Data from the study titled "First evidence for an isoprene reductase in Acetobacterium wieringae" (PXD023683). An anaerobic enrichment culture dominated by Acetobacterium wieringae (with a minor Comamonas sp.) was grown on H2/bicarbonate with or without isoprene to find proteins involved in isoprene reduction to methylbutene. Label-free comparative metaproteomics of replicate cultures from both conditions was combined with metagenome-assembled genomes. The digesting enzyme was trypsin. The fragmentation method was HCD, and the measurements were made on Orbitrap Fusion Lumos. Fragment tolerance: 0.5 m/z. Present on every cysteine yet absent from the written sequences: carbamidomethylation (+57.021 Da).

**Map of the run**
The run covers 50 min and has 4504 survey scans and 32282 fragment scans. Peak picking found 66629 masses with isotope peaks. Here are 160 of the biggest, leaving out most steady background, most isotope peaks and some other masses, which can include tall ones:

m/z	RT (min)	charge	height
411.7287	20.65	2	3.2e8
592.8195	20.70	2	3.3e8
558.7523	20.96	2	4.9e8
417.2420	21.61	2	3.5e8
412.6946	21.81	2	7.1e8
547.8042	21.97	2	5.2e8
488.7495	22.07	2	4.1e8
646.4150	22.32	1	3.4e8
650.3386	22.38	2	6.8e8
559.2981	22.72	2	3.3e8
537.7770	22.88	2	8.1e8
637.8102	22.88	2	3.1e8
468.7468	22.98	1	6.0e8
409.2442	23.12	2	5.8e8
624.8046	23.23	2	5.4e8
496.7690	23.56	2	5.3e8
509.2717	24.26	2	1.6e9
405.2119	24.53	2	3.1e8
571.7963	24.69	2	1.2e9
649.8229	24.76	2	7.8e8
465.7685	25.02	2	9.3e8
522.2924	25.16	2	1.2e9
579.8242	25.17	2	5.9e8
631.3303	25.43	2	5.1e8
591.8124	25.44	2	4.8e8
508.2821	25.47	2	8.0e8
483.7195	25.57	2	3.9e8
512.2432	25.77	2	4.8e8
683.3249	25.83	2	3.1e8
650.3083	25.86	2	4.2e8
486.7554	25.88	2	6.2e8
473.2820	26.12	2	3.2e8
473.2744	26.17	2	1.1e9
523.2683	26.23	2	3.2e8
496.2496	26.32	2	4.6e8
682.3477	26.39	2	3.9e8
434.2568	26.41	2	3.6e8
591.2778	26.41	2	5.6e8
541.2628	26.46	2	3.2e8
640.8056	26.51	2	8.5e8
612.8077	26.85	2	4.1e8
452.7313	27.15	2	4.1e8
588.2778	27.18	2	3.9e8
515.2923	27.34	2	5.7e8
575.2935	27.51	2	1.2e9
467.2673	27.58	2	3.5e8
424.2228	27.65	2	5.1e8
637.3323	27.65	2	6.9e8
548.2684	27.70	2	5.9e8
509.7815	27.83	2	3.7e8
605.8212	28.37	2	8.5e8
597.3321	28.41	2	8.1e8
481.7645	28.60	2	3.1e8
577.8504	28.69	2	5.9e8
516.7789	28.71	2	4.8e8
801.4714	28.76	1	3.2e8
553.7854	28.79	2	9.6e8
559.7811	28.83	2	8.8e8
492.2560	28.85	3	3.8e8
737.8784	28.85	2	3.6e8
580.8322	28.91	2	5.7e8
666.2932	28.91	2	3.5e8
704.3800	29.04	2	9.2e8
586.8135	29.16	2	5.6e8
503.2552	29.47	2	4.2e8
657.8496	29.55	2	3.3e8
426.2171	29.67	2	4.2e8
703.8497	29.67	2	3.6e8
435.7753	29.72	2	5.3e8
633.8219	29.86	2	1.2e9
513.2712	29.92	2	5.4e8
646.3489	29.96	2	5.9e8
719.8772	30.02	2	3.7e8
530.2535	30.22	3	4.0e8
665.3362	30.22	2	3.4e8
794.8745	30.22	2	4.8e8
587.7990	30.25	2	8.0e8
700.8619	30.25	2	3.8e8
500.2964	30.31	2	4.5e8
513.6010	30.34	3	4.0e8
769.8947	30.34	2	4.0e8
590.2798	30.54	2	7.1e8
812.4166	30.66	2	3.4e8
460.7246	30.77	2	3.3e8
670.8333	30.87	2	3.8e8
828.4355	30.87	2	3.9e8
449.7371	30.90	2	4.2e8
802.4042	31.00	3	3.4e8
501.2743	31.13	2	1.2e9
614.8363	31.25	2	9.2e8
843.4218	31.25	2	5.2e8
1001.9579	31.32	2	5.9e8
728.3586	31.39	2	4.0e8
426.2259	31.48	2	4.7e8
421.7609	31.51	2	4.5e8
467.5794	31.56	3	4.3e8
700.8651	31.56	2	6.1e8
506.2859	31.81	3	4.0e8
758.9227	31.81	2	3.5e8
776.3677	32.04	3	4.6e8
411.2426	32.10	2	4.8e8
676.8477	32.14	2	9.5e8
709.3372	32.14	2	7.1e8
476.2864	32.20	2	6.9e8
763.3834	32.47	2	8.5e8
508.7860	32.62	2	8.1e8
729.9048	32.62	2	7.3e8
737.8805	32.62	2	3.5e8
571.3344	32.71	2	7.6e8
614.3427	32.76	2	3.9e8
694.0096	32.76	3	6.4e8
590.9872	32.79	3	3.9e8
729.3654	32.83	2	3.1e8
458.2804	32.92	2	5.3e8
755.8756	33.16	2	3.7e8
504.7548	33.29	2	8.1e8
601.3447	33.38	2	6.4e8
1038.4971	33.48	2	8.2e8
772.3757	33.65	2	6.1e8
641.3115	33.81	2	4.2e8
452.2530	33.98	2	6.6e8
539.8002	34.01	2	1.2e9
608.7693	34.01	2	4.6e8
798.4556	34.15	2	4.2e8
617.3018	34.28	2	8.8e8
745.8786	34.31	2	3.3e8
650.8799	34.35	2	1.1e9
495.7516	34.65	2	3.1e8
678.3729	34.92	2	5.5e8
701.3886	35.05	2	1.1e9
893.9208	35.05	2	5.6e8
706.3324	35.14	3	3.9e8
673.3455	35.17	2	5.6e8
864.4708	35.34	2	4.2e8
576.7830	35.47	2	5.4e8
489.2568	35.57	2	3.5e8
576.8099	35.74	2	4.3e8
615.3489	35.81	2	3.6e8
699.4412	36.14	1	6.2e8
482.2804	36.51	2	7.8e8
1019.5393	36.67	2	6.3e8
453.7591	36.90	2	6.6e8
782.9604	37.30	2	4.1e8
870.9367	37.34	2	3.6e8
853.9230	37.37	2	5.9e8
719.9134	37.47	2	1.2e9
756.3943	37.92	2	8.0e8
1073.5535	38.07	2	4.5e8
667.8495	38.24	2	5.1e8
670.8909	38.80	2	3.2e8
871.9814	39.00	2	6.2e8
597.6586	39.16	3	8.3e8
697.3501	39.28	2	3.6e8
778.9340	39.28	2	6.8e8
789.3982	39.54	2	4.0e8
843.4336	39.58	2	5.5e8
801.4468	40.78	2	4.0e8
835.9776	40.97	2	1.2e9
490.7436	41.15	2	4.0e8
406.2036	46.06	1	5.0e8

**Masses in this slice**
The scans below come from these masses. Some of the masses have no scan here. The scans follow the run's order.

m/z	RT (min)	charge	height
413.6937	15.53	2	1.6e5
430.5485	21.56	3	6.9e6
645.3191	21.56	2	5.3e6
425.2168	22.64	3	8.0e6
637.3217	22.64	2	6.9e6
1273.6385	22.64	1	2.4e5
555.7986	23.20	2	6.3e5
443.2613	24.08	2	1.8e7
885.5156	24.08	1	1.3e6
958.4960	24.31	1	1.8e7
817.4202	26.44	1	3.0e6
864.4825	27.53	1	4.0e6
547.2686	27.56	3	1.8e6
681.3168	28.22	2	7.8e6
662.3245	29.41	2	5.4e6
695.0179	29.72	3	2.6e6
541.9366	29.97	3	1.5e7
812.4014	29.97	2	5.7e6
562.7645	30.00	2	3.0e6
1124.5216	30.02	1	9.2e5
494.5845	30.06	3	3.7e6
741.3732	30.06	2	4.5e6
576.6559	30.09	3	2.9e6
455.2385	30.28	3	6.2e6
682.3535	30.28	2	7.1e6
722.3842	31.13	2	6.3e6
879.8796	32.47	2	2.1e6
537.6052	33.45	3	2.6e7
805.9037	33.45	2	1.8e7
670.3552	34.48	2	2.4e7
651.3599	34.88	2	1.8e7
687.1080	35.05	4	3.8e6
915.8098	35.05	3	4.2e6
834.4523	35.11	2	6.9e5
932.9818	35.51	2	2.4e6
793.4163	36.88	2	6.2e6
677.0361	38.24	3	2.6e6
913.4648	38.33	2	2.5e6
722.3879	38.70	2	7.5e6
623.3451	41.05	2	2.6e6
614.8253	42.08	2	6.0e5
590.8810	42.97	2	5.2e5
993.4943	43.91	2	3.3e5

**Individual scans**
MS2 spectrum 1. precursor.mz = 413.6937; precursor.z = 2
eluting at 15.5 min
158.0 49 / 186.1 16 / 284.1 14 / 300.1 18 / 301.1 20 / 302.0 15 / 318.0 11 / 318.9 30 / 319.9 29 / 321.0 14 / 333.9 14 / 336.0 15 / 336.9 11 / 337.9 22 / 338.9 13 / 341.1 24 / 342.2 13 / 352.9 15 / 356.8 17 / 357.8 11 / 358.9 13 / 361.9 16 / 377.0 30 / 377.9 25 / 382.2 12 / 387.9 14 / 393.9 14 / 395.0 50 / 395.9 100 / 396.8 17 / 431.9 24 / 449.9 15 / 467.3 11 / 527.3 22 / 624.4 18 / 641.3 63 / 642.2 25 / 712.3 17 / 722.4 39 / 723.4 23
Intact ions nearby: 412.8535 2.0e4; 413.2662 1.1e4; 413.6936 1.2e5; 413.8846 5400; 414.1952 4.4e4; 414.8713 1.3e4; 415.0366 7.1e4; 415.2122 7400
Top candidate: NANDAGHK (moderate, 70%)
Fragment ions: 158.0: a2, 186.1: b2, 284.1: y2, 300.1: b3, 341.1: y3, 356.8: y7++, 527.3: y5, 641.3: y6, 642.2: y6 iso1, 712.3: y7

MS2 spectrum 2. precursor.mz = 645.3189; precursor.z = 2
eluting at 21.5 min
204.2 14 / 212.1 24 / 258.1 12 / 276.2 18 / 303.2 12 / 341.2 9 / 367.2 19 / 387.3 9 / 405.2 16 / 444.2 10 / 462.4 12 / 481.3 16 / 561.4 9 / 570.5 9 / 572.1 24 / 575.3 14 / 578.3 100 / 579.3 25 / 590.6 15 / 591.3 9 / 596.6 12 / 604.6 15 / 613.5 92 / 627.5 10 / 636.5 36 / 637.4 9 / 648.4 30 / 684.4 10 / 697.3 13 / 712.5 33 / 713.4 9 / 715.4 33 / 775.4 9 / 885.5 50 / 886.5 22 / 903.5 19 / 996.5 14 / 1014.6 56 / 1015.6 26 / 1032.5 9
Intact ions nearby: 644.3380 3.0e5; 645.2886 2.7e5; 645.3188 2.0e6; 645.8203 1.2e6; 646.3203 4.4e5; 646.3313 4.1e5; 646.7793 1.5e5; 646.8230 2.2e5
Top candidate: M(ox)KEGIHPNYGK (very strong, 99%)
Fragment ions: 204.2: y2, 258.1: b2-H2O, 276.2: b2, 367.2: y3, 387.3: b3-H2O, 405.2: b3, 444.2: b4-H2O, 462.4: b4 or b8++, 481.3: y4, 572.1: y10++, 575.3: b5, 578.3: y5, 579.3: y5 iso1, 636.5: precursor-H2O++, 684.4: a6, 712.5: b6, 713.4: b6 iso1, 715.4: y6, 885.5: y8, 886.5: y8 iso1, 996.5: y9-H2O, 1014.6: y9, 1015.6: y9 iso1

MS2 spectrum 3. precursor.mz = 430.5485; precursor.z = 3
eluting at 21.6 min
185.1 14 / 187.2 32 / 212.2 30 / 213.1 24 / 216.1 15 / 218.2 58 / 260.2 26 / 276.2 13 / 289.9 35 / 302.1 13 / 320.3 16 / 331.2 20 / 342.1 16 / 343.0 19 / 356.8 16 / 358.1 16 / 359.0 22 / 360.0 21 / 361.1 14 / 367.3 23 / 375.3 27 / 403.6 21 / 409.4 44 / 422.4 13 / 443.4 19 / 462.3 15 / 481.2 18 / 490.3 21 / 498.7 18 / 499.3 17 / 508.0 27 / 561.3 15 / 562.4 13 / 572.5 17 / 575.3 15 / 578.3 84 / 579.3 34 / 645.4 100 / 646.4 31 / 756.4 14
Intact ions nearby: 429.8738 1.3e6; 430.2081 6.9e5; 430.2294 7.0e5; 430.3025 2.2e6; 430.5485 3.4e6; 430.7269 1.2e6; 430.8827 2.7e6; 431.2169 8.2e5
The same neutral mass as scan 2, at another charge and at about the same time. Shared peaks include scan 2's b2, b5, y3, y4 and y5.
Top candidate: M(ox)KEGIHPNYGK (very strong, 99%)
Fragment ions: 276.2: b2, 289.9: y5++, 356.8: b6++, 358.1: y6++, 367.3: y3, 443.4: y8++, 462.3: b4 or b8++, 481.2: y4, 508.0: y9++, 575.3: b5, 578.3: y5, 579.3: y5 iso1

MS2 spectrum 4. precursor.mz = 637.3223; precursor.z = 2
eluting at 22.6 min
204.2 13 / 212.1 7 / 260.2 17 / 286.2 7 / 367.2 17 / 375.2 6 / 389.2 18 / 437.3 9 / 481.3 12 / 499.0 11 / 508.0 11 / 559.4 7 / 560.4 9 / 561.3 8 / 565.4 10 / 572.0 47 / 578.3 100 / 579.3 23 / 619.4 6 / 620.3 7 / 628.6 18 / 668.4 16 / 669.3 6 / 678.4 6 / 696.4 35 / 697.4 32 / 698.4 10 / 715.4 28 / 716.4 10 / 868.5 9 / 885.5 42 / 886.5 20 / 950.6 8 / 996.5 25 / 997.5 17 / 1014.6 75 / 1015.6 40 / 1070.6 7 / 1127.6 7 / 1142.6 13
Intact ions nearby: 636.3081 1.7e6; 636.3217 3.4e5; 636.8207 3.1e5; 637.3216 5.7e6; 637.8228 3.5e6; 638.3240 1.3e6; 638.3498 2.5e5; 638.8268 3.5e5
Relative to scan 2, the neutral mass is about 15.99 Da lighter. Shared peaks include scan 2's y2, y3, y4, y5, y6, y8, y9 and y10++. Moved by the same mass: that scan's b2 to 260.2, b3 to 389.2, b5 to 559.4, b6 to 696.4.
Top candidate: MKEGIHPNYGK (very strong, 99%)
Fragment ions: 204.2: y2, 260.2: b2, 367.2: y3, 389.2: b3, 481.3: y4, 499.0: y9-H2O++, 508.0: y9++, 559.4: b5, 560.4: y5-H2O, 572.0: y10++, 578.3: y5, 579.3: y5 iso1, 628.6: precursor-H2O++, 668.4: a6, 678.4: b6-H2O, 696.4: b6, 715.4: y6, 716.4: y6 iso1, 868.5: y8-NH3, 885.5: y8, 886.5: y8 iso1, 996.5: y9-H2O, 1014.6: y9, 1015.6: y9 iso1, 1070.6: b9, 1127.6: b10, 1142.6: y10

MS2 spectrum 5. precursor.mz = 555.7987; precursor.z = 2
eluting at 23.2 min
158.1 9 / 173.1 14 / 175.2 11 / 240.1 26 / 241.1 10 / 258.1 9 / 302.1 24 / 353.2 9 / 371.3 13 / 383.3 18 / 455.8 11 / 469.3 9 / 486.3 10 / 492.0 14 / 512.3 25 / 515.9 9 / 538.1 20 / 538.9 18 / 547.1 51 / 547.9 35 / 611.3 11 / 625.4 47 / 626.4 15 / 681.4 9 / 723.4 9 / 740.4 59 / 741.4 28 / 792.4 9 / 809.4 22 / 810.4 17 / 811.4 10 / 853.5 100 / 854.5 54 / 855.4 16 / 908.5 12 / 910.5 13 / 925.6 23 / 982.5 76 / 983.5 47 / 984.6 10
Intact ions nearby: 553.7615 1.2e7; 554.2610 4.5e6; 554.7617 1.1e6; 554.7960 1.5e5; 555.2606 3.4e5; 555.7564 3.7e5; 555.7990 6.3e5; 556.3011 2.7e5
Top candidate: KEIDIEHAR (very strong, 99%)
Fragment ions: 158.1: y1-NH3, 175.2: y1, 240.1: b2-H2O, 258.1: b2, 353.2: b3-H2O, 371.3: b3, 383.3: y3, 486.3: b4, 492.0: y8++, 512.3: y4, 547.1: precursor-H2O++, 625.4: y5, 626.4: y5 iso1, 723.4: y6-NH3, 740.4: y6, 741.4: y6 iso1, 853.5: y7, 854.5: y7 iso1, 908.5: a8, 982.5: y8, 983.5: y8 iso1

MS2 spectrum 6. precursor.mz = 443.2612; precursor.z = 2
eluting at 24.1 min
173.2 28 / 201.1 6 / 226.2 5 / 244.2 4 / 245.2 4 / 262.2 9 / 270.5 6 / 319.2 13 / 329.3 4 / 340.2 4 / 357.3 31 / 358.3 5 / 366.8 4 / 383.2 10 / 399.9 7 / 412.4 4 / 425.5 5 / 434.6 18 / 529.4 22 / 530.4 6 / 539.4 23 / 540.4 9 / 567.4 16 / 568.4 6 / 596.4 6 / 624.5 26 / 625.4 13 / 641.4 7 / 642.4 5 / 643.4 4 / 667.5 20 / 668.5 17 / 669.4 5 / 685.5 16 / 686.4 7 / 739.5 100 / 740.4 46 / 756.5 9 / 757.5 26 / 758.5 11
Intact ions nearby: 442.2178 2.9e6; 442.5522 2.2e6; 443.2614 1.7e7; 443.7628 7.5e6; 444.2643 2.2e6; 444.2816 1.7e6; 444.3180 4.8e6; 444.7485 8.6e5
Top candidate: SLRPLGDK (very strong, 99%)
Fragment ions: 173.2: a2, 201.1: b2, 244.2: y2-H2O, 262.2: y2, 319.2: y3, 329.3: a3, 340.2: b3-NH3, 357.3: b3, 358.3: b3 iso1, 399.9: y7++, 434.6: precursor-H2O++, 529.4: y5, 530.4: y5 iso1, 539.4: a5, 567.4: b5, 568.4: b5 iso1, 596.4: a6, 624.5: b6, 625.4: b6 iso1, 667.5: y6-H2O, 685.5: y6, 686.4: y6 iso1, 739.5: b7, 740.4: b7 iso1

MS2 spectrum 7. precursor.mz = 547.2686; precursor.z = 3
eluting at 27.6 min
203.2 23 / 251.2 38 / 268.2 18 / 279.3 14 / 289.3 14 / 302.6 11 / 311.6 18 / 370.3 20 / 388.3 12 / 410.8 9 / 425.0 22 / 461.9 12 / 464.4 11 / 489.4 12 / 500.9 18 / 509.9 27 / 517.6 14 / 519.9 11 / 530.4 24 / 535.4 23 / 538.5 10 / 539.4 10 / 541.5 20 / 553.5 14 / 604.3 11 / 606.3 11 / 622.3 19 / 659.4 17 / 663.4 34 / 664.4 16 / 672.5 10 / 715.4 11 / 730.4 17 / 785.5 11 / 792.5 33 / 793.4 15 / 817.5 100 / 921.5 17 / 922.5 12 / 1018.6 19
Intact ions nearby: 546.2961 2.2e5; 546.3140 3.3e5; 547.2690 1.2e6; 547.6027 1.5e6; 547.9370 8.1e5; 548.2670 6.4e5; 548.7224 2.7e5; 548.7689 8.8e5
Top candidate: HIHM(ox)SPEEGAAFGLK (very strong, 99%)
Fragment ions: 251.2: b2, 268.2: b4++ or y5++, 311.6: b5++, 370.3: b3-H2O, 388.3: b3, 425.0: b7++, 464.4: y4, 489.4: b8++, 509.9: y10++, 535.4: y5, 541.5: precursor-H2O+++, 553.5: y11++ or b10++, 604.3: b5-H2O, 606.3: y6, 622.3: b5, 663.4: y7, 664.4: y7 iso1, 792.5: y8, 793.4: y8 iso1, 921.5: y9, 922.5: y9 iso1, 1018.6: y10

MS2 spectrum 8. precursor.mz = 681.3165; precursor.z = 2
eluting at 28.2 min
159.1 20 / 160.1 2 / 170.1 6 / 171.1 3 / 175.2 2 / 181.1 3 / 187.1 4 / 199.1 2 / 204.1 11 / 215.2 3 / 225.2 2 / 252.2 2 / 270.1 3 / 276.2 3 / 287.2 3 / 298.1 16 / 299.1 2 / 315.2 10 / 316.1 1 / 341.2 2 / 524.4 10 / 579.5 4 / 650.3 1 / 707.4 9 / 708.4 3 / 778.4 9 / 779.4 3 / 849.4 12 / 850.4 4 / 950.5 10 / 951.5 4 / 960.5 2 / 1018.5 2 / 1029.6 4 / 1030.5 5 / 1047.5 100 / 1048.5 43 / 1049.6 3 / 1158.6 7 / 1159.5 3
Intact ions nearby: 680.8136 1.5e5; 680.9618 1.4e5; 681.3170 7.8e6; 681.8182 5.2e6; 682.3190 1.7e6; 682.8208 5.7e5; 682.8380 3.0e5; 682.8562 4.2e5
Top candidate: WQPTAAGMNETR (very strong, 99%)
Fragment ions: 175.2: y1, 276.2: y2, 287.2: a2, 298.1: b2-NH3, 315.2: b2, 524.4: y10++, 579.5: y11-H2O++, 650.3: y5, 707.4: y6, 708.4: y6 iso1, 778.4: y7, 779.4: y7 iso1, 849.4: y8, 850.4: y8 iso1, 950.5: y9, 951.5: y9 iso1, 1029.6: y10-H2O, 1030.5: y10-NH3, 1047.5: y10, 1048.5: y10 iso1, 1158.6: y11-NH3

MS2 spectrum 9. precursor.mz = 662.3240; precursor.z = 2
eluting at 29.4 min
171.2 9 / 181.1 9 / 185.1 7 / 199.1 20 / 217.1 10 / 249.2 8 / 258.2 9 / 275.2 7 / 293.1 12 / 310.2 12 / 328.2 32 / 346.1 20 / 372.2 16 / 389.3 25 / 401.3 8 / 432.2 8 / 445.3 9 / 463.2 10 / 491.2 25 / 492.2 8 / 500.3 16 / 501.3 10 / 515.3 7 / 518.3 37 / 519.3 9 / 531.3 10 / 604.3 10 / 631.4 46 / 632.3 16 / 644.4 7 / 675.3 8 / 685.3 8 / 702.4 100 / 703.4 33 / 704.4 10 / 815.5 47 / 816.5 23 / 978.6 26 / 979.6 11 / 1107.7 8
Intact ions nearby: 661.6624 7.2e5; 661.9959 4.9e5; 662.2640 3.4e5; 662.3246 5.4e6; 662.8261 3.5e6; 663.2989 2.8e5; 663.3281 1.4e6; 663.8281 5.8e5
Top candidate: ESEYLAIENQK (very strong, 99%)
Fragment ions: 199.1: b2-H2O, 217.1: b2, 258.2: y2-NH3, 275.2: y2, 328.2: b3-H2O, 346.1: b3, 372.2: y3-NH3, 389.3: y3, 491.2: b4-H2O, 492.2: b4-H2O iso1, 500.3: y4-H2O, 518.3: y4, 519.3: y4 iso1, 604.3: b5-H2O, 631.4: y5, 632.3: y5 iso1, 675.3: b6-H2O, 685.3: y6-NH3, 702.4: y6, 703.4: y6 iso1, 815.5: y7, 816.5: y7 iso1, 978.6: y8, 979.6: y8 iso1, 1107.7: y9

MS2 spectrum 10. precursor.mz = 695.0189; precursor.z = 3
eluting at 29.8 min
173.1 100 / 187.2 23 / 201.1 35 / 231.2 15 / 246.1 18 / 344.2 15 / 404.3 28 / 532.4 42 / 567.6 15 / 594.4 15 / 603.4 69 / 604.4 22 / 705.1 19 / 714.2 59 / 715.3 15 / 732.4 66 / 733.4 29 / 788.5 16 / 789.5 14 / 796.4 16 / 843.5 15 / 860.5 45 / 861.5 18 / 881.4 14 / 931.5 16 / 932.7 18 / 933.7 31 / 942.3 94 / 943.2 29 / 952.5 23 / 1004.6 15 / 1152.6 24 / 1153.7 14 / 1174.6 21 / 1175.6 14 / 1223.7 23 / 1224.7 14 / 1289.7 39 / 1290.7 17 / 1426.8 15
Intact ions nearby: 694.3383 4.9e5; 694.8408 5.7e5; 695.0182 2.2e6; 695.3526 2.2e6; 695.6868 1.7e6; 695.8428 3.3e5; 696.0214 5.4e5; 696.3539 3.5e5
Top candidate: TVTEIIHGTEAAQEAQSAAR (very strong, 99%)
Fragment ions: 173.1: a2, 201.1: b2, 246.1: y2, 404.3: y4, 532.4: y5, 603.4: y6, 604.4: y6 iso1, 714.2: y14++, 732.4: y7, 733.4: y7 iso1, 843.5: y8-NH3, 860.5: y8, 861.5: y8 iso1, 931.5: y9, 942.3: y18++, 952.5: b9, 1152.6: b11, 1153.7: b11 iso1, 1223.7: b12, 1224.7: b12 iso1, 1289.7: y13, 1290.7: y13 iso1, 1426.8: y14

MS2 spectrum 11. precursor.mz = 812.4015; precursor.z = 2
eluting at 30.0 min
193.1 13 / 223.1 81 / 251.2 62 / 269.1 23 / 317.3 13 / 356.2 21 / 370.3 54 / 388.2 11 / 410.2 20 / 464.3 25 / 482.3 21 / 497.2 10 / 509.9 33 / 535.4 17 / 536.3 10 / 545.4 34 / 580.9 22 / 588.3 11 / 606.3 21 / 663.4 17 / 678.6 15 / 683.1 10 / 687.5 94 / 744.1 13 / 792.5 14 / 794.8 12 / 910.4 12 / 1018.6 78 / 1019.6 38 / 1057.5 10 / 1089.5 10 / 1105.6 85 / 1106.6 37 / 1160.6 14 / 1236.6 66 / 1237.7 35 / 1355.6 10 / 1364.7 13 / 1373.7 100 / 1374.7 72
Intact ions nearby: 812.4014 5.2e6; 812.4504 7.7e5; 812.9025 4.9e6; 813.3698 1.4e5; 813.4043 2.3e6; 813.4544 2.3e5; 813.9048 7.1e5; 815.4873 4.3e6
Against scan 7, this peptide measures about 16.00 Da lighter. Recurring here: scan 7's b2, b3, y4, y5, y7, y8 and y10.
Top candidate: HIHMSPEEGAAFGLK (very strong, 99%)
Fragment ions: 223.1: a2, 251.2: b2, 317.3: y3, 370.3: b3-H2O, 388.2: b3, 464.3: y4, 509.9: y10++ or b9++, 535.4: y5, 545.4: b10++, 580.9: b11++, 588.3: b5-H2O, 606.3: b5 or y6, 663.4: y7, 678.6: y13-H2O++, 683.1: b13++, 687.5: y13++, 744.1: y14++, 792.5: y8, 1018.6: y10, 1019.6: y10 iso1, 1089.5: b10, 1105.6: y11, 1106.6: y11 iso1, 1160.6: b11, 1236.6: y12, 1237.7: y12 iso1, 1355.6: y13-H2O, 1364.7: b13, 1373.7: y13, 1374.7: y13 iso1

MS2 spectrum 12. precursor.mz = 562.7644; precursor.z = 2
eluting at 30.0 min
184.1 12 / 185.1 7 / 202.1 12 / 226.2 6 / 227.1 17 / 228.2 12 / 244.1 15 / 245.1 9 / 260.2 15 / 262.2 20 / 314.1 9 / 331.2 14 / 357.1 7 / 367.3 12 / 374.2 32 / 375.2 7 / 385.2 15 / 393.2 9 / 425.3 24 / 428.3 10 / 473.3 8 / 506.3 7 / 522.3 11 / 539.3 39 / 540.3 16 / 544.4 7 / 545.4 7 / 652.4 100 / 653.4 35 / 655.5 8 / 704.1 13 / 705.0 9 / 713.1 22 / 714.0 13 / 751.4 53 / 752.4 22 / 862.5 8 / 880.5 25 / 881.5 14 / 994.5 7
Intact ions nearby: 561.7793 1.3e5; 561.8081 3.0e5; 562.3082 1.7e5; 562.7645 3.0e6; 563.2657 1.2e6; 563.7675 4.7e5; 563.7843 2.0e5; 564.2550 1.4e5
Top candidate: (carb)-SNEVLNYDK (strong, 85%)
Fragment ions: 227.1: b2-H2O, 244.1: y2-H2O, 262.2: y2, 357.1: b3-NH3, 367.3: y6-H2O++, 374.2: b3, 375.2: b3 iso1, 425.3: y3, 473.3: b4, 522.3: y4-NH3, 539.3: y4, 540.3: y4 iso1, 652.4: y5, 653.4: y5 iso1, 751.4: y6, 752.4: y6 iso1, 862.5: y7-H2O, 880.5: y7, 881.5: y7 iso1, 994.5: y8

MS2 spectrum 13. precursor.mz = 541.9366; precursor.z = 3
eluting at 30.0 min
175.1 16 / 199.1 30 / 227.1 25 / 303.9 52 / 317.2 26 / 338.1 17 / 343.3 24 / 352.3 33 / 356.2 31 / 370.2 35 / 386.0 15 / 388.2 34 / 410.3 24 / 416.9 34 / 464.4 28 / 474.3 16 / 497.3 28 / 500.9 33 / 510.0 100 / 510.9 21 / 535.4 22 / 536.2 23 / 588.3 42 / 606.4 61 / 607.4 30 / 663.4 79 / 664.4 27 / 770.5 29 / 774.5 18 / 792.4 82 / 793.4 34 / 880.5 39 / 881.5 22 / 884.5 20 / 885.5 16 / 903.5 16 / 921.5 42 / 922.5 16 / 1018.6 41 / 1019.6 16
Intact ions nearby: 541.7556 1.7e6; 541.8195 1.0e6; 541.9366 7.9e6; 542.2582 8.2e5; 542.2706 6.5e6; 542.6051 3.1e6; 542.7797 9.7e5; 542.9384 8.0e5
The same neutral mass as scan 11, in a different charge state and at about the same time. The peaks in common include that scan's b3, y3, y4, y5, y7, y8 and y10.
Top candidate: HIHMSPEEGAAFGLK (very strong, 99%)
Fragment ions: 303.9: b5++ or y6++, 317.2: y3, 352.3: b6++, 370.2: b3-H2O, 388.2: b3, 416.9: b7++, 464.4: y4, 500.9: b9-H2O++ or y10-H2O++, 510.0: y10++ or b9++, 535.4: y5, 588.3: y6-H2O or b5-H2O, 606.4: y6, 607.4: y6 iso1, 663.4: y7, 664.4: y7 iso1, 774.5: y8-H2O, 792.4: y8, 793.4: y8 iso1, 903.5: y9-H2O, 921.5: y9, 922.5: y9 iso1, 1018.6: y10, 1019.6: y10 iso1

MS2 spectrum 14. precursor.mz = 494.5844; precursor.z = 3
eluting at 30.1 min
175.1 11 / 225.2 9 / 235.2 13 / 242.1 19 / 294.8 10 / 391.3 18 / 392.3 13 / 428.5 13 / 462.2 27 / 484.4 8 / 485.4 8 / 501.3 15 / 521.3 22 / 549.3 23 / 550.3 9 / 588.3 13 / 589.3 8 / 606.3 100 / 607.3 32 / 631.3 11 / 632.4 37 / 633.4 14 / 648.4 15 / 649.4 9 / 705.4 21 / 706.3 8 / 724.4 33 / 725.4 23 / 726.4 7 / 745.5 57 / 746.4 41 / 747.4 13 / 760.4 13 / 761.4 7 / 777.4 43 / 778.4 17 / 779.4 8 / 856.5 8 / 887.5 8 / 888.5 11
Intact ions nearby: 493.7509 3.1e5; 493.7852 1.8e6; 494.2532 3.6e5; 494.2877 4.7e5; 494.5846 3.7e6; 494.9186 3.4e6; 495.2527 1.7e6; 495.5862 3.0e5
Top candidate: KQPFFEVGSASER (very strong, 99%)
Fragment ions: 175.1: y1, 294.8: y6-H2O++, 391.3: y3, 462.2: y4, 484.4: b4-NH3, 501.3: b4, 549.3: y5, 550.3: y5 iso1, 588.3: y6-H2O, 606.3: y6, 607.3: y6 iso1, 631.3: b5-NH3, 648.4: b5, 705.4: y7, 706.3: y7 iso1, 760.4: b6-NH3, 761.4: b6-NH3 iso1, 777.4: b6, 778.4: b6 iso1

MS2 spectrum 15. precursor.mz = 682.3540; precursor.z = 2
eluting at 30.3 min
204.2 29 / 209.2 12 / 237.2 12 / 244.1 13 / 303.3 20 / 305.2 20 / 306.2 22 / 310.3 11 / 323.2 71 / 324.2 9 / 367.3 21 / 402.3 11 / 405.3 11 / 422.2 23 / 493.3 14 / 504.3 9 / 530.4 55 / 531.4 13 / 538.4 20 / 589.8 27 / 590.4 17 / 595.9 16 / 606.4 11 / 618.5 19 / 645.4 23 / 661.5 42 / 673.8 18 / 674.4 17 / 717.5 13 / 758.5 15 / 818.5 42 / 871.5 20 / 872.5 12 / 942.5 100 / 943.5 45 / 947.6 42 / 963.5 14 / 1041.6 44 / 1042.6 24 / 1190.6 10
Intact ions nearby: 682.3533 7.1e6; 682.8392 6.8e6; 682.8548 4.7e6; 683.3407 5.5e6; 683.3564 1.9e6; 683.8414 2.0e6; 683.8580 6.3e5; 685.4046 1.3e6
Top candidate: ANHVALIDYGYK (very strong, 99%)
Fragment ions: 305.2: b3-H2O, 306.2: b3-NH3, 310.3: y2, 323.2: b3, 367.3: y3, 405.3: b4-NH3, 422.2: b4, 493.3: b5, 530.4: y4, 531.4: y4 iso1, 589.8: y10++, 606.4: b6, 645.4: y5, 758.5: y6, 871.5: y7, 872.5: y7 iso1, 942.5: y8, 943.5: y8 iso1, 1041.6: y9, 1042.6: y9 iso1

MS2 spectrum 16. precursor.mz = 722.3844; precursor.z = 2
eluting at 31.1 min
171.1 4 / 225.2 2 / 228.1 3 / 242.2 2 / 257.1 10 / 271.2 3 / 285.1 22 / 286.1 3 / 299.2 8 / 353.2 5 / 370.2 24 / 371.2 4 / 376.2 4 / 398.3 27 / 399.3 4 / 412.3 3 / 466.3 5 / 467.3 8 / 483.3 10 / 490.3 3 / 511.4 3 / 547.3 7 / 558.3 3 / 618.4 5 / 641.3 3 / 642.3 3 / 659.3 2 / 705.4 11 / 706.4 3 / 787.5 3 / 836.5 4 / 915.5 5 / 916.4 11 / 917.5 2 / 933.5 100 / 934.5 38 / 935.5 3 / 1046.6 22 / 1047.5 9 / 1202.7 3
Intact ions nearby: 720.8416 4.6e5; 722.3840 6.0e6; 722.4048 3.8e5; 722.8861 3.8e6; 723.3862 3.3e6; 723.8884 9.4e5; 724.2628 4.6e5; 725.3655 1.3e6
Top candidate: IGAGVIPMSAGNTQK (very strong, 99%)
Fragment ions: 171.1: b2, 225.2: b3-NH3, 242.2: b3, 257.1: y2-H2O, 271.2: a4, 299.2: b4, 353.2: y7++, 370.2: a5, 376.2: y3, 398.3: b5, 399.3: b5 iso1, 467.3: y9++, 483.3: a6, 490.3: y4, 511.4: b6, 547.3: y5, 618.4: y6, 705.4: y7, 706.4: y7 iso1, 836.5: y8, 915.5: y9-H2O, 916.4: y9-NH3, 917.5: y9-NH3 iso1, 933.5: y9, 934.5: y9 iso1, 1046.6: y10, 1047.5: y10 iso1, 1202.7: y12

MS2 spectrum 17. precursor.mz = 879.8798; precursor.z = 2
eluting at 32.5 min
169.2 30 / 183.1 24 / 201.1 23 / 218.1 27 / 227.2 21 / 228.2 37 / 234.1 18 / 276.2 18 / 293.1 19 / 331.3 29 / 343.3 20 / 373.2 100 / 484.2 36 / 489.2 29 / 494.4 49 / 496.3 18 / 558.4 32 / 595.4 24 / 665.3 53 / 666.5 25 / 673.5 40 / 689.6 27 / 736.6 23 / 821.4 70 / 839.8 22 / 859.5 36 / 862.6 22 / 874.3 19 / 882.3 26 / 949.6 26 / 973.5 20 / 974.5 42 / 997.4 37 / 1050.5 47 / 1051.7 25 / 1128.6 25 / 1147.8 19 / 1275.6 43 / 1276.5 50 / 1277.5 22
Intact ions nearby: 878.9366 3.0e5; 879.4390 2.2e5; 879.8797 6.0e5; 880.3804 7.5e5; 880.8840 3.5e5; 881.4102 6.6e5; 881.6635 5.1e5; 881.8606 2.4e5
Top candidate: not identified

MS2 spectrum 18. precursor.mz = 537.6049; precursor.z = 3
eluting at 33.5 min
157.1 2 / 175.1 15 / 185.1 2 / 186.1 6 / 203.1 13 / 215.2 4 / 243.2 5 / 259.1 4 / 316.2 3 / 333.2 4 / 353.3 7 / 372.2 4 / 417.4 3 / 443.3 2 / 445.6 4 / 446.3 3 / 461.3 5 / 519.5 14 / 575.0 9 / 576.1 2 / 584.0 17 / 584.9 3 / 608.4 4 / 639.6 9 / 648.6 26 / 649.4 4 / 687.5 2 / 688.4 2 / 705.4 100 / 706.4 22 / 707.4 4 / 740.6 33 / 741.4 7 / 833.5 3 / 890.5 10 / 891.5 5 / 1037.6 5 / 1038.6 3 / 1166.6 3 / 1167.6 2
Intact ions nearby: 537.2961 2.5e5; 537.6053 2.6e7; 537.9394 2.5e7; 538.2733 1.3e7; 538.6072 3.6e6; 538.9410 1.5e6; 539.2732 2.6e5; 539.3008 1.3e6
Top candidate: MALEEFGKPFGTQR (very strong, 99%)
Fragment ions: 157.1: y1-H2O, 175.1: y1, 185.1: b2-H2O, 203.1: b2, 316.2: b3, 353.3: y6++, 417.4: y7++, 443.3: y4-H2O, 461.3: y4, 519.5: y9++, 575.0: y10-H2O++, 584.0: y10++, 608.4: y5, 639.6: y11-H2O++, 648.6: y11++, 688.4: y6-NH3, 705.4: y6, 706.4: y6 iso1, 740.6: y13++, 833.5: y7, 890.5: y8, 891.5: y8 iso1, 1037.6: y9, 1038.6: y9 iso1, 1166.6: y10, 1167.6: y10 iso1

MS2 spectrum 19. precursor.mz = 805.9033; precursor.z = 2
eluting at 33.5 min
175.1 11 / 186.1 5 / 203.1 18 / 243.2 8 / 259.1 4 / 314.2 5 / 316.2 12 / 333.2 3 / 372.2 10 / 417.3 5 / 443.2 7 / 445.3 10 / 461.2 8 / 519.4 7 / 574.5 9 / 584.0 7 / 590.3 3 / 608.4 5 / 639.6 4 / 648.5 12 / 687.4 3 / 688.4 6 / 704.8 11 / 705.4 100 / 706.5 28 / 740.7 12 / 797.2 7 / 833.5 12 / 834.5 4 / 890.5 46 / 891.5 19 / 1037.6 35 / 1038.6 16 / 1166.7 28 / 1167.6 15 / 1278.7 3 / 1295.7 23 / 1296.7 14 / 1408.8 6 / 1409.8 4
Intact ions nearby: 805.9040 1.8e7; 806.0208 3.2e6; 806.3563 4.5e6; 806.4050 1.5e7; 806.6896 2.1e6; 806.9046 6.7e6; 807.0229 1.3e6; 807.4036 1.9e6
Same neutral mass as scan 18, in a different charge state and at about the same time. Shared peaks include scan 18's y7, y8, y9, y9++, y10, y10++, y11++ and y13++.
Top candidate: MALEEFGKPFGTQR (very strong, 99%)
Fragment ions: 175.1: a2 or y1, 186.1: b2-NH3, 203.1: b2, 316.2: b3, 443.2: y4-H2O, 445.3: b4, 461.2: y4, 519.4: y9++, 574.5: b5, 584.0: y10++, 590.3: y5-H2O, 608.4: y5, 639.6: y11-H2O++, 648.5: y11++, 687.4: y6-H2O, 688.4: y6-NH3, 704.8: y12++, 705.4: y6, 706.5: y6 iso1, 740.7: y13++, 797.2: precursor-H2O++, 833.5: y7, 834.5: y7 iso1, 890.5: y8, 891.5: y8 iso1, 1037.6: y9, 1038.6: y9 iso1, 1166.7: y10, 1167.6: y10 iso1, 1278.7: y11-NH3, 1295.7: y11, 1296.7: y11 iso1

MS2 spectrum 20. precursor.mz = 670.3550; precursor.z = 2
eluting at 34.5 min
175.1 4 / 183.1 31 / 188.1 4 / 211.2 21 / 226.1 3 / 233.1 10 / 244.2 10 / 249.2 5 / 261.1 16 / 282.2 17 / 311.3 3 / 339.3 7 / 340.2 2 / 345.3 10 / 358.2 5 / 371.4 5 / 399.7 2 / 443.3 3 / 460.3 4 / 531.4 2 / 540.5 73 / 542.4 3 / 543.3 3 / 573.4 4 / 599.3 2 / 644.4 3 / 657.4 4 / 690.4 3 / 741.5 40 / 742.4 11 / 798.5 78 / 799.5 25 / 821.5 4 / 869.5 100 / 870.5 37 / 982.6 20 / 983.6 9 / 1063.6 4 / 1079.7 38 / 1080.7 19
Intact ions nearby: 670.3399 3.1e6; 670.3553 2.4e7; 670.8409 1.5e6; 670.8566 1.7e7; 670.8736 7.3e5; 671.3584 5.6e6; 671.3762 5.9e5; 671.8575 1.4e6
Top candidate: MEPLAGPALDAVR (very strong, 99%)
Fragment ions: 175.1: y1, 233.1: a2, 261.1: b2, 345.3: y3, 358.2: b3, 371.4: y7++, 399.7: y8++, 460.3: y4, 531.4: y11-H2O++, 540.5: y11++, 542.4: b5, 573.4: y5, 599.3: b6, 644.4: y6, 741.5: y7, 742.4: y7 iso1, 798.5: y8, 799.5: y8 iso1, 869.5: y9, 870.5: y9 iso1, 982.6: y10, 983.6: y10 iso1, 1079.7: y11, 1080.7: y11 iso1

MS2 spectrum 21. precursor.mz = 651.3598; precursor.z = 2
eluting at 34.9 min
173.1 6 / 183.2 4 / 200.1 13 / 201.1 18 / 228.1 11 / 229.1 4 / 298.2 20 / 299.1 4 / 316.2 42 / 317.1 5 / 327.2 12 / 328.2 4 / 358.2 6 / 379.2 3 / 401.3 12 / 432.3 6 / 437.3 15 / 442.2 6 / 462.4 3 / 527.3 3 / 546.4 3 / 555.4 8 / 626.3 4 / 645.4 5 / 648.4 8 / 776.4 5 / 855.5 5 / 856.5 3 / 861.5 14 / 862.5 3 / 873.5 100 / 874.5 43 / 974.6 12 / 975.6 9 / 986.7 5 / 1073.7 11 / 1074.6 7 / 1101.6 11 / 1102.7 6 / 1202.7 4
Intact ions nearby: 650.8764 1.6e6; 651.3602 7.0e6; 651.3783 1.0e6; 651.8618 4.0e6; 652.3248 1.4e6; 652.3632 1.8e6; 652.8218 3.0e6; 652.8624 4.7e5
Top candidate: VTDIPMVNIATK (very strong, 99%)
Fragment ions: 173.1: a2, 183.2: b2-H2O, 201.1: b2, 298.2: b3-H2O, 316.2: b3, 401.3: a4, 432.3: y4, 437.3: y8++, 546.4: y5, 645.4: y6, 776.4: y7, 855.5: y8-H2O, 873.5: y8, 874.5: y8 iso1, 986.7: y9, 1101.6: y10, 1102.7: y10 iso1, 1202.7: y11

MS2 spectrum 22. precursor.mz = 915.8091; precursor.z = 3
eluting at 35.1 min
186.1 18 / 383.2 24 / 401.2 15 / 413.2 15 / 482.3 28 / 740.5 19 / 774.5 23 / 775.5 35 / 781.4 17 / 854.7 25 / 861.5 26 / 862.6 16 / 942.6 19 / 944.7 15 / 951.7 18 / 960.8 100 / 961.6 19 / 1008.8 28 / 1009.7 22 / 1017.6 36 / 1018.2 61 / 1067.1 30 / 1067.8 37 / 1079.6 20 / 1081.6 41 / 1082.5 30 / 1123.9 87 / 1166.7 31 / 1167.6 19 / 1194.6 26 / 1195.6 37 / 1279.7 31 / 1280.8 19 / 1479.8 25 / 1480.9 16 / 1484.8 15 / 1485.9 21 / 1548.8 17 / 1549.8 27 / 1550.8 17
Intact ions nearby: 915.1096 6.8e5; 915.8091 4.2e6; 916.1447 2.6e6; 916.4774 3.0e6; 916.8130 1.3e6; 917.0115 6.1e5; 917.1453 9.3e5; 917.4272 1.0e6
Top candidate: NANTVLVNPDDISILSHTTHNQTLK (very strong, 99%)
Fragment ions: 186.1: b2, 383.2: b4-H2O, 401.2: b4, 482.3: b5-H2O, 740.5: y6 or y13++, 781.4: b15-H2O++, 854.7: y15++, 942.6: y8, 951.7: y17-H2O++, 960.8: y17++, 1008.8: y18-H2O++, 1017.6: y18++, 1067.1: y19++, 1079.6: y9, 1123.9: y20++, 1166.7: y10, 1167.6: y10 iso1, 1279.7: y11, 1479.8: y13, 1480.9: y13 iso1

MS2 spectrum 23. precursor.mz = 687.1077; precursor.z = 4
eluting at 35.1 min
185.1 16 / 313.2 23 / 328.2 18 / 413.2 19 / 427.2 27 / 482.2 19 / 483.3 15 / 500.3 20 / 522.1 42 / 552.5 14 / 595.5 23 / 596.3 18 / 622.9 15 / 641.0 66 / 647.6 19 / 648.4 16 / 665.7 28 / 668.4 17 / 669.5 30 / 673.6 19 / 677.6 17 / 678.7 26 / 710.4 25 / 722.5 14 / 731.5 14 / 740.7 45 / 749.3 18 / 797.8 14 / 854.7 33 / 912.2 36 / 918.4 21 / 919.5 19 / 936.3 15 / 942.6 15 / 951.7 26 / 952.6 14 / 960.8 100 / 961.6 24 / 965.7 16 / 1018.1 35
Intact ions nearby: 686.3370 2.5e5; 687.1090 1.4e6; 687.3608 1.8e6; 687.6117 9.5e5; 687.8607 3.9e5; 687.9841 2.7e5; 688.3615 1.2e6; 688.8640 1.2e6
The same neutral mass as scan 22, at another charge and at about the same time. Shared peaks include that scan's y8, y15++ and y17++.
Top candidate: NANTVLVNPDDISILSHTTHNQTLK (strong, 90%)
Fragment ions: 482.2: b5-H2O, 500.3: b5, 595.5: b6-H2O, 641.0: y17+++, 668.4: b13-H2O++, 677.6: b13++, 678.7: y18+++, 731.5: y13-H2O++, 740.7: y13++, 854.7: y15++, 912.2: y16++, 942.6: y8, 951.7: y17-H2O++, 960.8: y17++

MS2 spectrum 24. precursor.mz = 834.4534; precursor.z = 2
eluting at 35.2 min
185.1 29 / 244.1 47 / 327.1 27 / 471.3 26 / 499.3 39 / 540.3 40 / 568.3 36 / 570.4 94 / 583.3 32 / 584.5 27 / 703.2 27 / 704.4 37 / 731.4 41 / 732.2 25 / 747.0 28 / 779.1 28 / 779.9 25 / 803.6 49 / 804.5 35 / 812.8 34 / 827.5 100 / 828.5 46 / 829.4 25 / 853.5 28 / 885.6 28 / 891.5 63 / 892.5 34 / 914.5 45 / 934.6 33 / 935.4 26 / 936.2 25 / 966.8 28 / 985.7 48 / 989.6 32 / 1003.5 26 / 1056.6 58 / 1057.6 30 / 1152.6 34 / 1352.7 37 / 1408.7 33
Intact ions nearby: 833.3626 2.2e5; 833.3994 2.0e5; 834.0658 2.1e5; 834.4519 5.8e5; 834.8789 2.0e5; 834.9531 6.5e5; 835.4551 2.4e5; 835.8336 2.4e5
Top candidate: GDALAAIAAGSSIPTGAPK (strong, 90%)
Fragment ions: 244.1: b3 or y2, 471.3: a6, 499.3: b6, 570.4: y6, 914.5: y10, 985.7: y11, 1056.6: y12, 1057.6: y12 iso1

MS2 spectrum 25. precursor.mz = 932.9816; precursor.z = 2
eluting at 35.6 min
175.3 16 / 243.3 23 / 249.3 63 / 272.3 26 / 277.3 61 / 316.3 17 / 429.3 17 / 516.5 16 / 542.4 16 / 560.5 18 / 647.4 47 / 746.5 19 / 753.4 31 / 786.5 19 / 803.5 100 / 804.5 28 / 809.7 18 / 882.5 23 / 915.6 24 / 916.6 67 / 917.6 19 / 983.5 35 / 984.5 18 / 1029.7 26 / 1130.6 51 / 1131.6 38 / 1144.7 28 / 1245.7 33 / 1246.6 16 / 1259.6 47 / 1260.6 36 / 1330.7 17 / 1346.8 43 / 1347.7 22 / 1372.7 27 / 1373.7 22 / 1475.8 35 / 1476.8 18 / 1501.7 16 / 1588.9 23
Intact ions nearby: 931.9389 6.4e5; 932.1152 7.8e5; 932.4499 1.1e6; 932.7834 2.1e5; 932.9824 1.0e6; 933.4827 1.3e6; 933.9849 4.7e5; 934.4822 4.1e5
Top candidate: YIIETTDIIGVNQEEK (very strong, 99%)
Fragment ions: 249.3: a2, 277.3: b2, 647.4: y5, 746.5: y6, 786.5: y7-NH3, 803.5: y7, 804.5: y7 iso1, 916.6: y8, 917.6: y8 iso1, 1029.7: y9, 1144.7: y10, 1245.7: y11, 1246.6: y11 iso1, 1346.8: y12, 1347.7: y12 iso1, 1475.8: y13, 1476.8: y13 iso1, 1588.9: y14

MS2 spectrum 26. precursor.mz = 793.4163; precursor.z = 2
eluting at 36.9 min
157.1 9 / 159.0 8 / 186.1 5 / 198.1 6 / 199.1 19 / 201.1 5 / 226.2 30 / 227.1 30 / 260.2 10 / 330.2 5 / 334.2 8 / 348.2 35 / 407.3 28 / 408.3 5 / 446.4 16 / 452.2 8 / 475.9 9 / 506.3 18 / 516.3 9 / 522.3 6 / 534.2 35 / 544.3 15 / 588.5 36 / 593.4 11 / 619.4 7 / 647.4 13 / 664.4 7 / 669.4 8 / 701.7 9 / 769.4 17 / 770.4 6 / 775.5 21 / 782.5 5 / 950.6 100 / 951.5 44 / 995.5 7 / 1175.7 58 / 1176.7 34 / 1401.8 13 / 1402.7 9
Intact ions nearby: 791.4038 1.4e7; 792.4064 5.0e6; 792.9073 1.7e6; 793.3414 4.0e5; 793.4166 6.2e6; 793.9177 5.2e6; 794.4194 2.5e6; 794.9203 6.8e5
Top candidate: ALPEPQPALFDPYK (very strong, 98%)
Fragment ions: 157.1: a2, 407.3: y3, 408.3: y3 iso1, 475.9: y8++, 522.3: y4, 588.5: y10++, 619.4: b6-NH3, 669.4: y5, 701.7: y12++, 782.5: y6, 950.6: y8, 951.5: y8 iso1, 1175.7: y10, 1176.7: y10 iso1, 1401.8: y12, 1402.7: y12 iso1

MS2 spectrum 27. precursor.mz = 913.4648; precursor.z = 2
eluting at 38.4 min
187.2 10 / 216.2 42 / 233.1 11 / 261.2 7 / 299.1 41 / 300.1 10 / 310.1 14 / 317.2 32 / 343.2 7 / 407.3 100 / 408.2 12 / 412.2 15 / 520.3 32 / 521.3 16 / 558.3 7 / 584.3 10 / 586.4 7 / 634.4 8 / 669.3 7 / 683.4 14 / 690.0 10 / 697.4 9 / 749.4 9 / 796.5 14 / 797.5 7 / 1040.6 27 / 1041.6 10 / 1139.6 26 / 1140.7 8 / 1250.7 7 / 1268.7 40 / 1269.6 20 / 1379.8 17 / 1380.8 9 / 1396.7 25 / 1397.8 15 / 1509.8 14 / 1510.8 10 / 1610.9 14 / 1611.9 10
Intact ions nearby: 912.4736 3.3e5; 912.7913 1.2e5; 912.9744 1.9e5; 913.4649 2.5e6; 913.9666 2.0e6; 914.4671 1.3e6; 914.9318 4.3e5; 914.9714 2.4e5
Top candidate: SQTLQEVEDLYLPYK (very strong, 99%)
Fragment ions: 216.2: b2, 299.1: b3-H2O, 310.1: y2, 317.2: b3, 407.3: y3, 408.2: y3 iso1, 412.2: b4-H2O, 520.3: y4, 558.3: b5, 669.3: b6-H2O, 683.4: y5, 690.0: y11-H2O++, 796.5: y6, 797.5: y6 iso1, 1040.6: y8, 1041.6: y8 iso1, 1139.6: y9, 1140.7: y9 iso1, 1250.7: y10-H2O, 1268.7: y10, 1269.6: y10 iso1, 1379.8: y11-NH3, 1380.8: y11-NH3 iso1, 1396.7: y11, 1397.8: y11 iso1, 1509.8: y12, 1510.8: y12 iso1, 1610.9: y13, 1611.9: y13 iso1

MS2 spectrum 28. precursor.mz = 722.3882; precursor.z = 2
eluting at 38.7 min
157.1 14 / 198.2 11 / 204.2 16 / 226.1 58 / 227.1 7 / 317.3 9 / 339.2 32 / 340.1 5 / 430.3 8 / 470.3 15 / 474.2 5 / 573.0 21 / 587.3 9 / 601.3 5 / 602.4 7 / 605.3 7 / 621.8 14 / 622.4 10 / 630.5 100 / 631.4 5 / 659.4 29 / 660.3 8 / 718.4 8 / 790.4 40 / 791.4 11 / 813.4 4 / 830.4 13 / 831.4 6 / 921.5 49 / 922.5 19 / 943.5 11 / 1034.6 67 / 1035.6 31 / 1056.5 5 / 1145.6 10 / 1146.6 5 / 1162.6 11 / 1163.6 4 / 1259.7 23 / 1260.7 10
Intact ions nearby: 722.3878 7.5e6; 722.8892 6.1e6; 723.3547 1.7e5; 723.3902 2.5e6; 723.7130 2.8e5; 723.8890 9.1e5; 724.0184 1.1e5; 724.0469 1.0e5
Top candidate: AIPQLMMGGDLIGK (very strong, 99%)
Fragment ions: 157.1: a2, 204.2: y2, 317.3: y3, 430.3: y4, 573.0: y11-H2O++, 602.4: y6, 630.5: y12++, 659.4: y7, 660.3: y7 iso1, 790.4: y8, 791.4: y8 iso1, 921.5: y9, 922.5: y9 iso1, 1034.6: y10, 1035.6: y10 iso1, 1145.6: y11-NH3, 1146.6: y11-NH3 iso1, 1162.6: y11, 1163.6: y11 iso1, 1259.7: y12, 1260.7: y12 iso1

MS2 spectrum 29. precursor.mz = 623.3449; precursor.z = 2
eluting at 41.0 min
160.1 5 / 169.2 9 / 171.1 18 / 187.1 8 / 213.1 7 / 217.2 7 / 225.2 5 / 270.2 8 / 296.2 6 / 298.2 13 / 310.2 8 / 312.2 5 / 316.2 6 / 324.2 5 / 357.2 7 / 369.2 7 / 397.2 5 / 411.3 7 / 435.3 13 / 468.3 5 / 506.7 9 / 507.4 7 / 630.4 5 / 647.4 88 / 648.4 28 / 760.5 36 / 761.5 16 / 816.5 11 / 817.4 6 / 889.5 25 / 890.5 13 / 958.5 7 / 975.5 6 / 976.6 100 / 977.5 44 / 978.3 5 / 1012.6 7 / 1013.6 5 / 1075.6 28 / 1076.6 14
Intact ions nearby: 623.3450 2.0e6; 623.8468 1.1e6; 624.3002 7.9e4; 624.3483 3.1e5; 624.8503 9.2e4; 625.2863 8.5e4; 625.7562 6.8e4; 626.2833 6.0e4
Top candidate: GIVSELPDLFR (very strong, 99%)
Fragment ions: 171.1: b2, 270.2: b3, 324.2: y5++, 357.2: b4, 435.3: y3, 468.3: b5-H2O, 630.4: y5-NH3, 647.4: y5, 648.4: y5 iso1, 760.5: y6, 761.5: y6 iso1, 889.5: y7, 890.5: y7 iso1, 958.5: y8-H2O, 976.6: y8, 977.5: y8 iso1, 1075.6: y9, 1076.6: y9 iso1

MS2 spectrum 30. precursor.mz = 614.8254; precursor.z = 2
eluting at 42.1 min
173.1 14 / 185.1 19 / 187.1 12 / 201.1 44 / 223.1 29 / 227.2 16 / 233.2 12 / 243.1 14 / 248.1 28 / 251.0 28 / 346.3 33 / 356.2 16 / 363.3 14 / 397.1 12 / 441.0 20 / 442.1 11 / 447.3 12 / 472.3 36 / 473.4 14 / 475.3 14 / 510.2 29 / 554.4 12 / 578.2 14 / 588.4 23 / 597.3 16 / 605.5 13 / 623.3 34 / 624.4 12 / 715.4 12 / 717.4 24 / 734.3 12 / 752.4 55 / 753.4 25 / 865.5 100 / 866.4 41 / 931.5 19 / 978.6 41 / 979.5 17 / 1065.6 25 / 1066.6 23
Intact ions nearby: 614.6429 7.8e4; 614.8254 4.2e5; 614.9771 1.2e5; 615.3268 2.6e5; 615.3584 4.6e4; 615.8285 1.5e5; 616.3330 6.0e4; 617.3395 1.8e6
Top candidate: YSILEIFDTK (very strong, 99%)
Fragment ions: 223.1: a2, 248.1: y2, 251.0: b2, 346.3: b3-H2O, 363.3: y3, 510.2: y4, 623.3: y5, 624.4: y5 iso1, 734.3: y6-H2O, 752.4: y6, 753.4: y6 iso1, 865.5: y7, 978.6: y8, 979.5: y8 iso1, 1065.6: y9

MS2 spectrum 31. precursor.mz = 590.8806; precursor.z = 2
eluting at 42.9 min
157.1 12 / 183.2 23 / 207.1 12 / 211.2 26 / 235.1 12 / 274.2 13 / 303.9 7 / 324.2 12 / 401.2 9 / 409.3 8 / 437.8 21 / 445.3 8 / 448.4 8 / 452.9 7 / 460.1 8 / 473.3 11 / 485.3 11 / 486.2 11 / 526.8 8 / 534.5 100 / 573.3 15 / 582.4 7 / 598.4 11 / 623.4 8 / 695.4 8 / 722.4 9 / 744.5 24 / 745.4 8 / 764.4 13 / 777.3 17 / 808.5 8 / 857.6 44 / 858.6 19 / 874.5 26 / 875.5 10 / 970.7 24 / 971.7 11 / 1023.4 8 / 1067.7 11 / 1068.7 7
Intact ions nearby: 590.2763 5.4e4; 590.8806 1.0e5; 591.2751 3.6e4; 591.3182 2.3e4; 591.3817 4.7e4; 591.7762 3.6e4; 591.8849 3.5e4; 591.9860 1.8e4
Top candidate: LPLIEEIILK (very strong, 99%)
Fragment ions: 183.2: a2, 211.2: b2, 324.2: b3, 409.3: a4, 486.2: y4 or y8++, 534.5: y9++, 598.4: y5-NH3, 695.4: b6, 744.5: y6, 745.4: y6 iso1, 808.5: b7, 857.6: y7, 858.6: y7 iso1, 970.7: y8, 971.7: y8 iso1, 1067.7: y9, 1068.7: y9 iso1

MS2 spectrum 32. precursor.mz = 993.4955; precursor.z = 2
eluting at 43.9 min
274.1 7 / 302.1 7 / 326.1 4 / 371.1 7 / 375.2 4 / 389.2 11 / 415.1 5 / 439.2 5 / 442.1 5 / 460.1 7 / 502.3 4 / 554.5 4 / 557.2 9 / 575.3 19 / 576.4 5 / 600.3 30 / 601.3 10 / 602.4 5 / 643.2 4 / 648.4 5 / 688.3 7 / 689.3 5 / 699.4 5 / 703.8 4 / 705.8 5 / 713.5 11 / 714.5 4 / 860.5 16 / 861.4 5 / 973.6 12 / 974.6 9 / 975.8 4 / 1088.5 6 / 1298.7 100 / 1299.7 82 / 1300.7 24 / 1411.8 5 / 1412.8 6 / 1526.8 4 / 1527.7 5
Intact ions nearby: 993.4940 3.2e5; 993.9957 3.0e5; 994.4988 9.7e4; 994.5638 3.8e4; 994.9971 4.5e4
Top candidate: DADSADIPLDIFLPQAER (very strong, 99%)
Fragment ions: 274.1: a3, 302.1: b3, 371.1: b4-H2O, 375.2: y3, 389.2: b4, 442.1: b5-H2O, 460.1: b5, 557.2: b6-H2O, 575.3: b6, 576.4: b6 iso1, 600.3: y5, 601.3: y5 iso1, 688.3: b7, 713.5: y6, 714.5: y6 iso1, 860.5: y7, 861.4: y7 iso1, 973.6: y8, 974.6: y8 iso1, 1088.5: y9, 1298.7: y11, 1299.7: y11 iso1, 1411.8: y12, 1526.8: y13

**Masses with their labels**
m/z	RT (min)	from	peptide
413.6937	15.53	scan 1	NANDAGHK (uncertain)
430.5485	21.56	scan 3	M(ox)KEGIHPNYGK
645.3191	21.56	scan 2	M(ox)KEGIHPNYGK
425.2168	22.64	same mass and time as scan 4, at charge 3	MKEGIHPNYGK
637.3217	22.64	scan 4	MKEGIHPNYGK
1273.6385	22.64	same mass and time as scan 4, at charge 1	MKEGIHPNYGK
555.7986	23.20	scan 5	KEIDIEHAR
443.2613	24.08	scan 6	SLRPLGDK
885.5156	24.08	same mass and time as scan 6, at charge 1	SLRPLGDK
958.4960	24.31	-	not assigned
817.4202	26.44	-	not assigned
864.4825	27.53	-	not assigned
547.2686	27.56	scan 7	HIHM(ox)SPEEGAAFGLK
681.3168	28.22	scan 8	WQPTAAGMNETR
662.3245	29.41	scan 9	ESEYLAIENQK
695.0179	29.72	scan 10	TVTEIIHGTEAAQEAQSAAR
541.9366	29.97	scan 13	HIHMSPEEGAAFGLK
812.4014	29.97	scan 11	HIHMSPEEGAAFGLK
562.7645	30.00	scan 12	(carb)-SNEVLNYDK
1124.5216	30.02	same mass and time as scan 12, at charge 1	(carb)-SNEVLNYDK
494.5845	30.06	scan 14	KQPFFEVGSASER
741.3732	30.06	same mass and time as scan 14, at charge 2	KQPFFEVGSASER
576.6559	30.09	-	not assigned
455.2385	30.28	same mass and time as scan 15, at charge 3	ANHVALIDYGYK
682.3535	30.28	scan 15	ANHVALIDYGYK
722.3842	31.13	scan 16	IGAGVIPMSAGNTQK
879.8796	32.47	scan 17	not assigned
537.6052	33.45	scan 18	MALEEFGKPFGTQR
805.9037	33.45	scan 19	MALEEFGKPFGTQR
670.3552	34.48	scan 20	MEPLAGPALDAVR
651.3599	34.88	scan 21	VTDIPMVNIATK
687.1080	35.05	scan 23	NANTVLVNPDDISILSHTTHNQTLK
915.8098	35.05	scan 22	NANTVLVNPDDISILSHTTHNQTLK
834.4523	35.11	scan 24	GDALAAIAAGSSIPTGAPK
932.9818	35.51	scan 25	YIIETTDIIGVNQEEK
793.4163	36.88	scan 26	ALPEPQPALFDPYK
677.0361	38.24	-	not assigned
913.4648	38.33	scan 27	SQTLQEVEDLYLPYK
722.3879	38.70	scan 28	AIPQLMMGGDLIGK
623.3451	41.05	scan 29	GIVSELPDLFR
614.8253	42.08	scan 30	YSILEIFDTK
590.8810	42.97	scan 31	LPLIEEIILK
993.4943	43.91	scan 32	DADSADIPLDIFLPQAER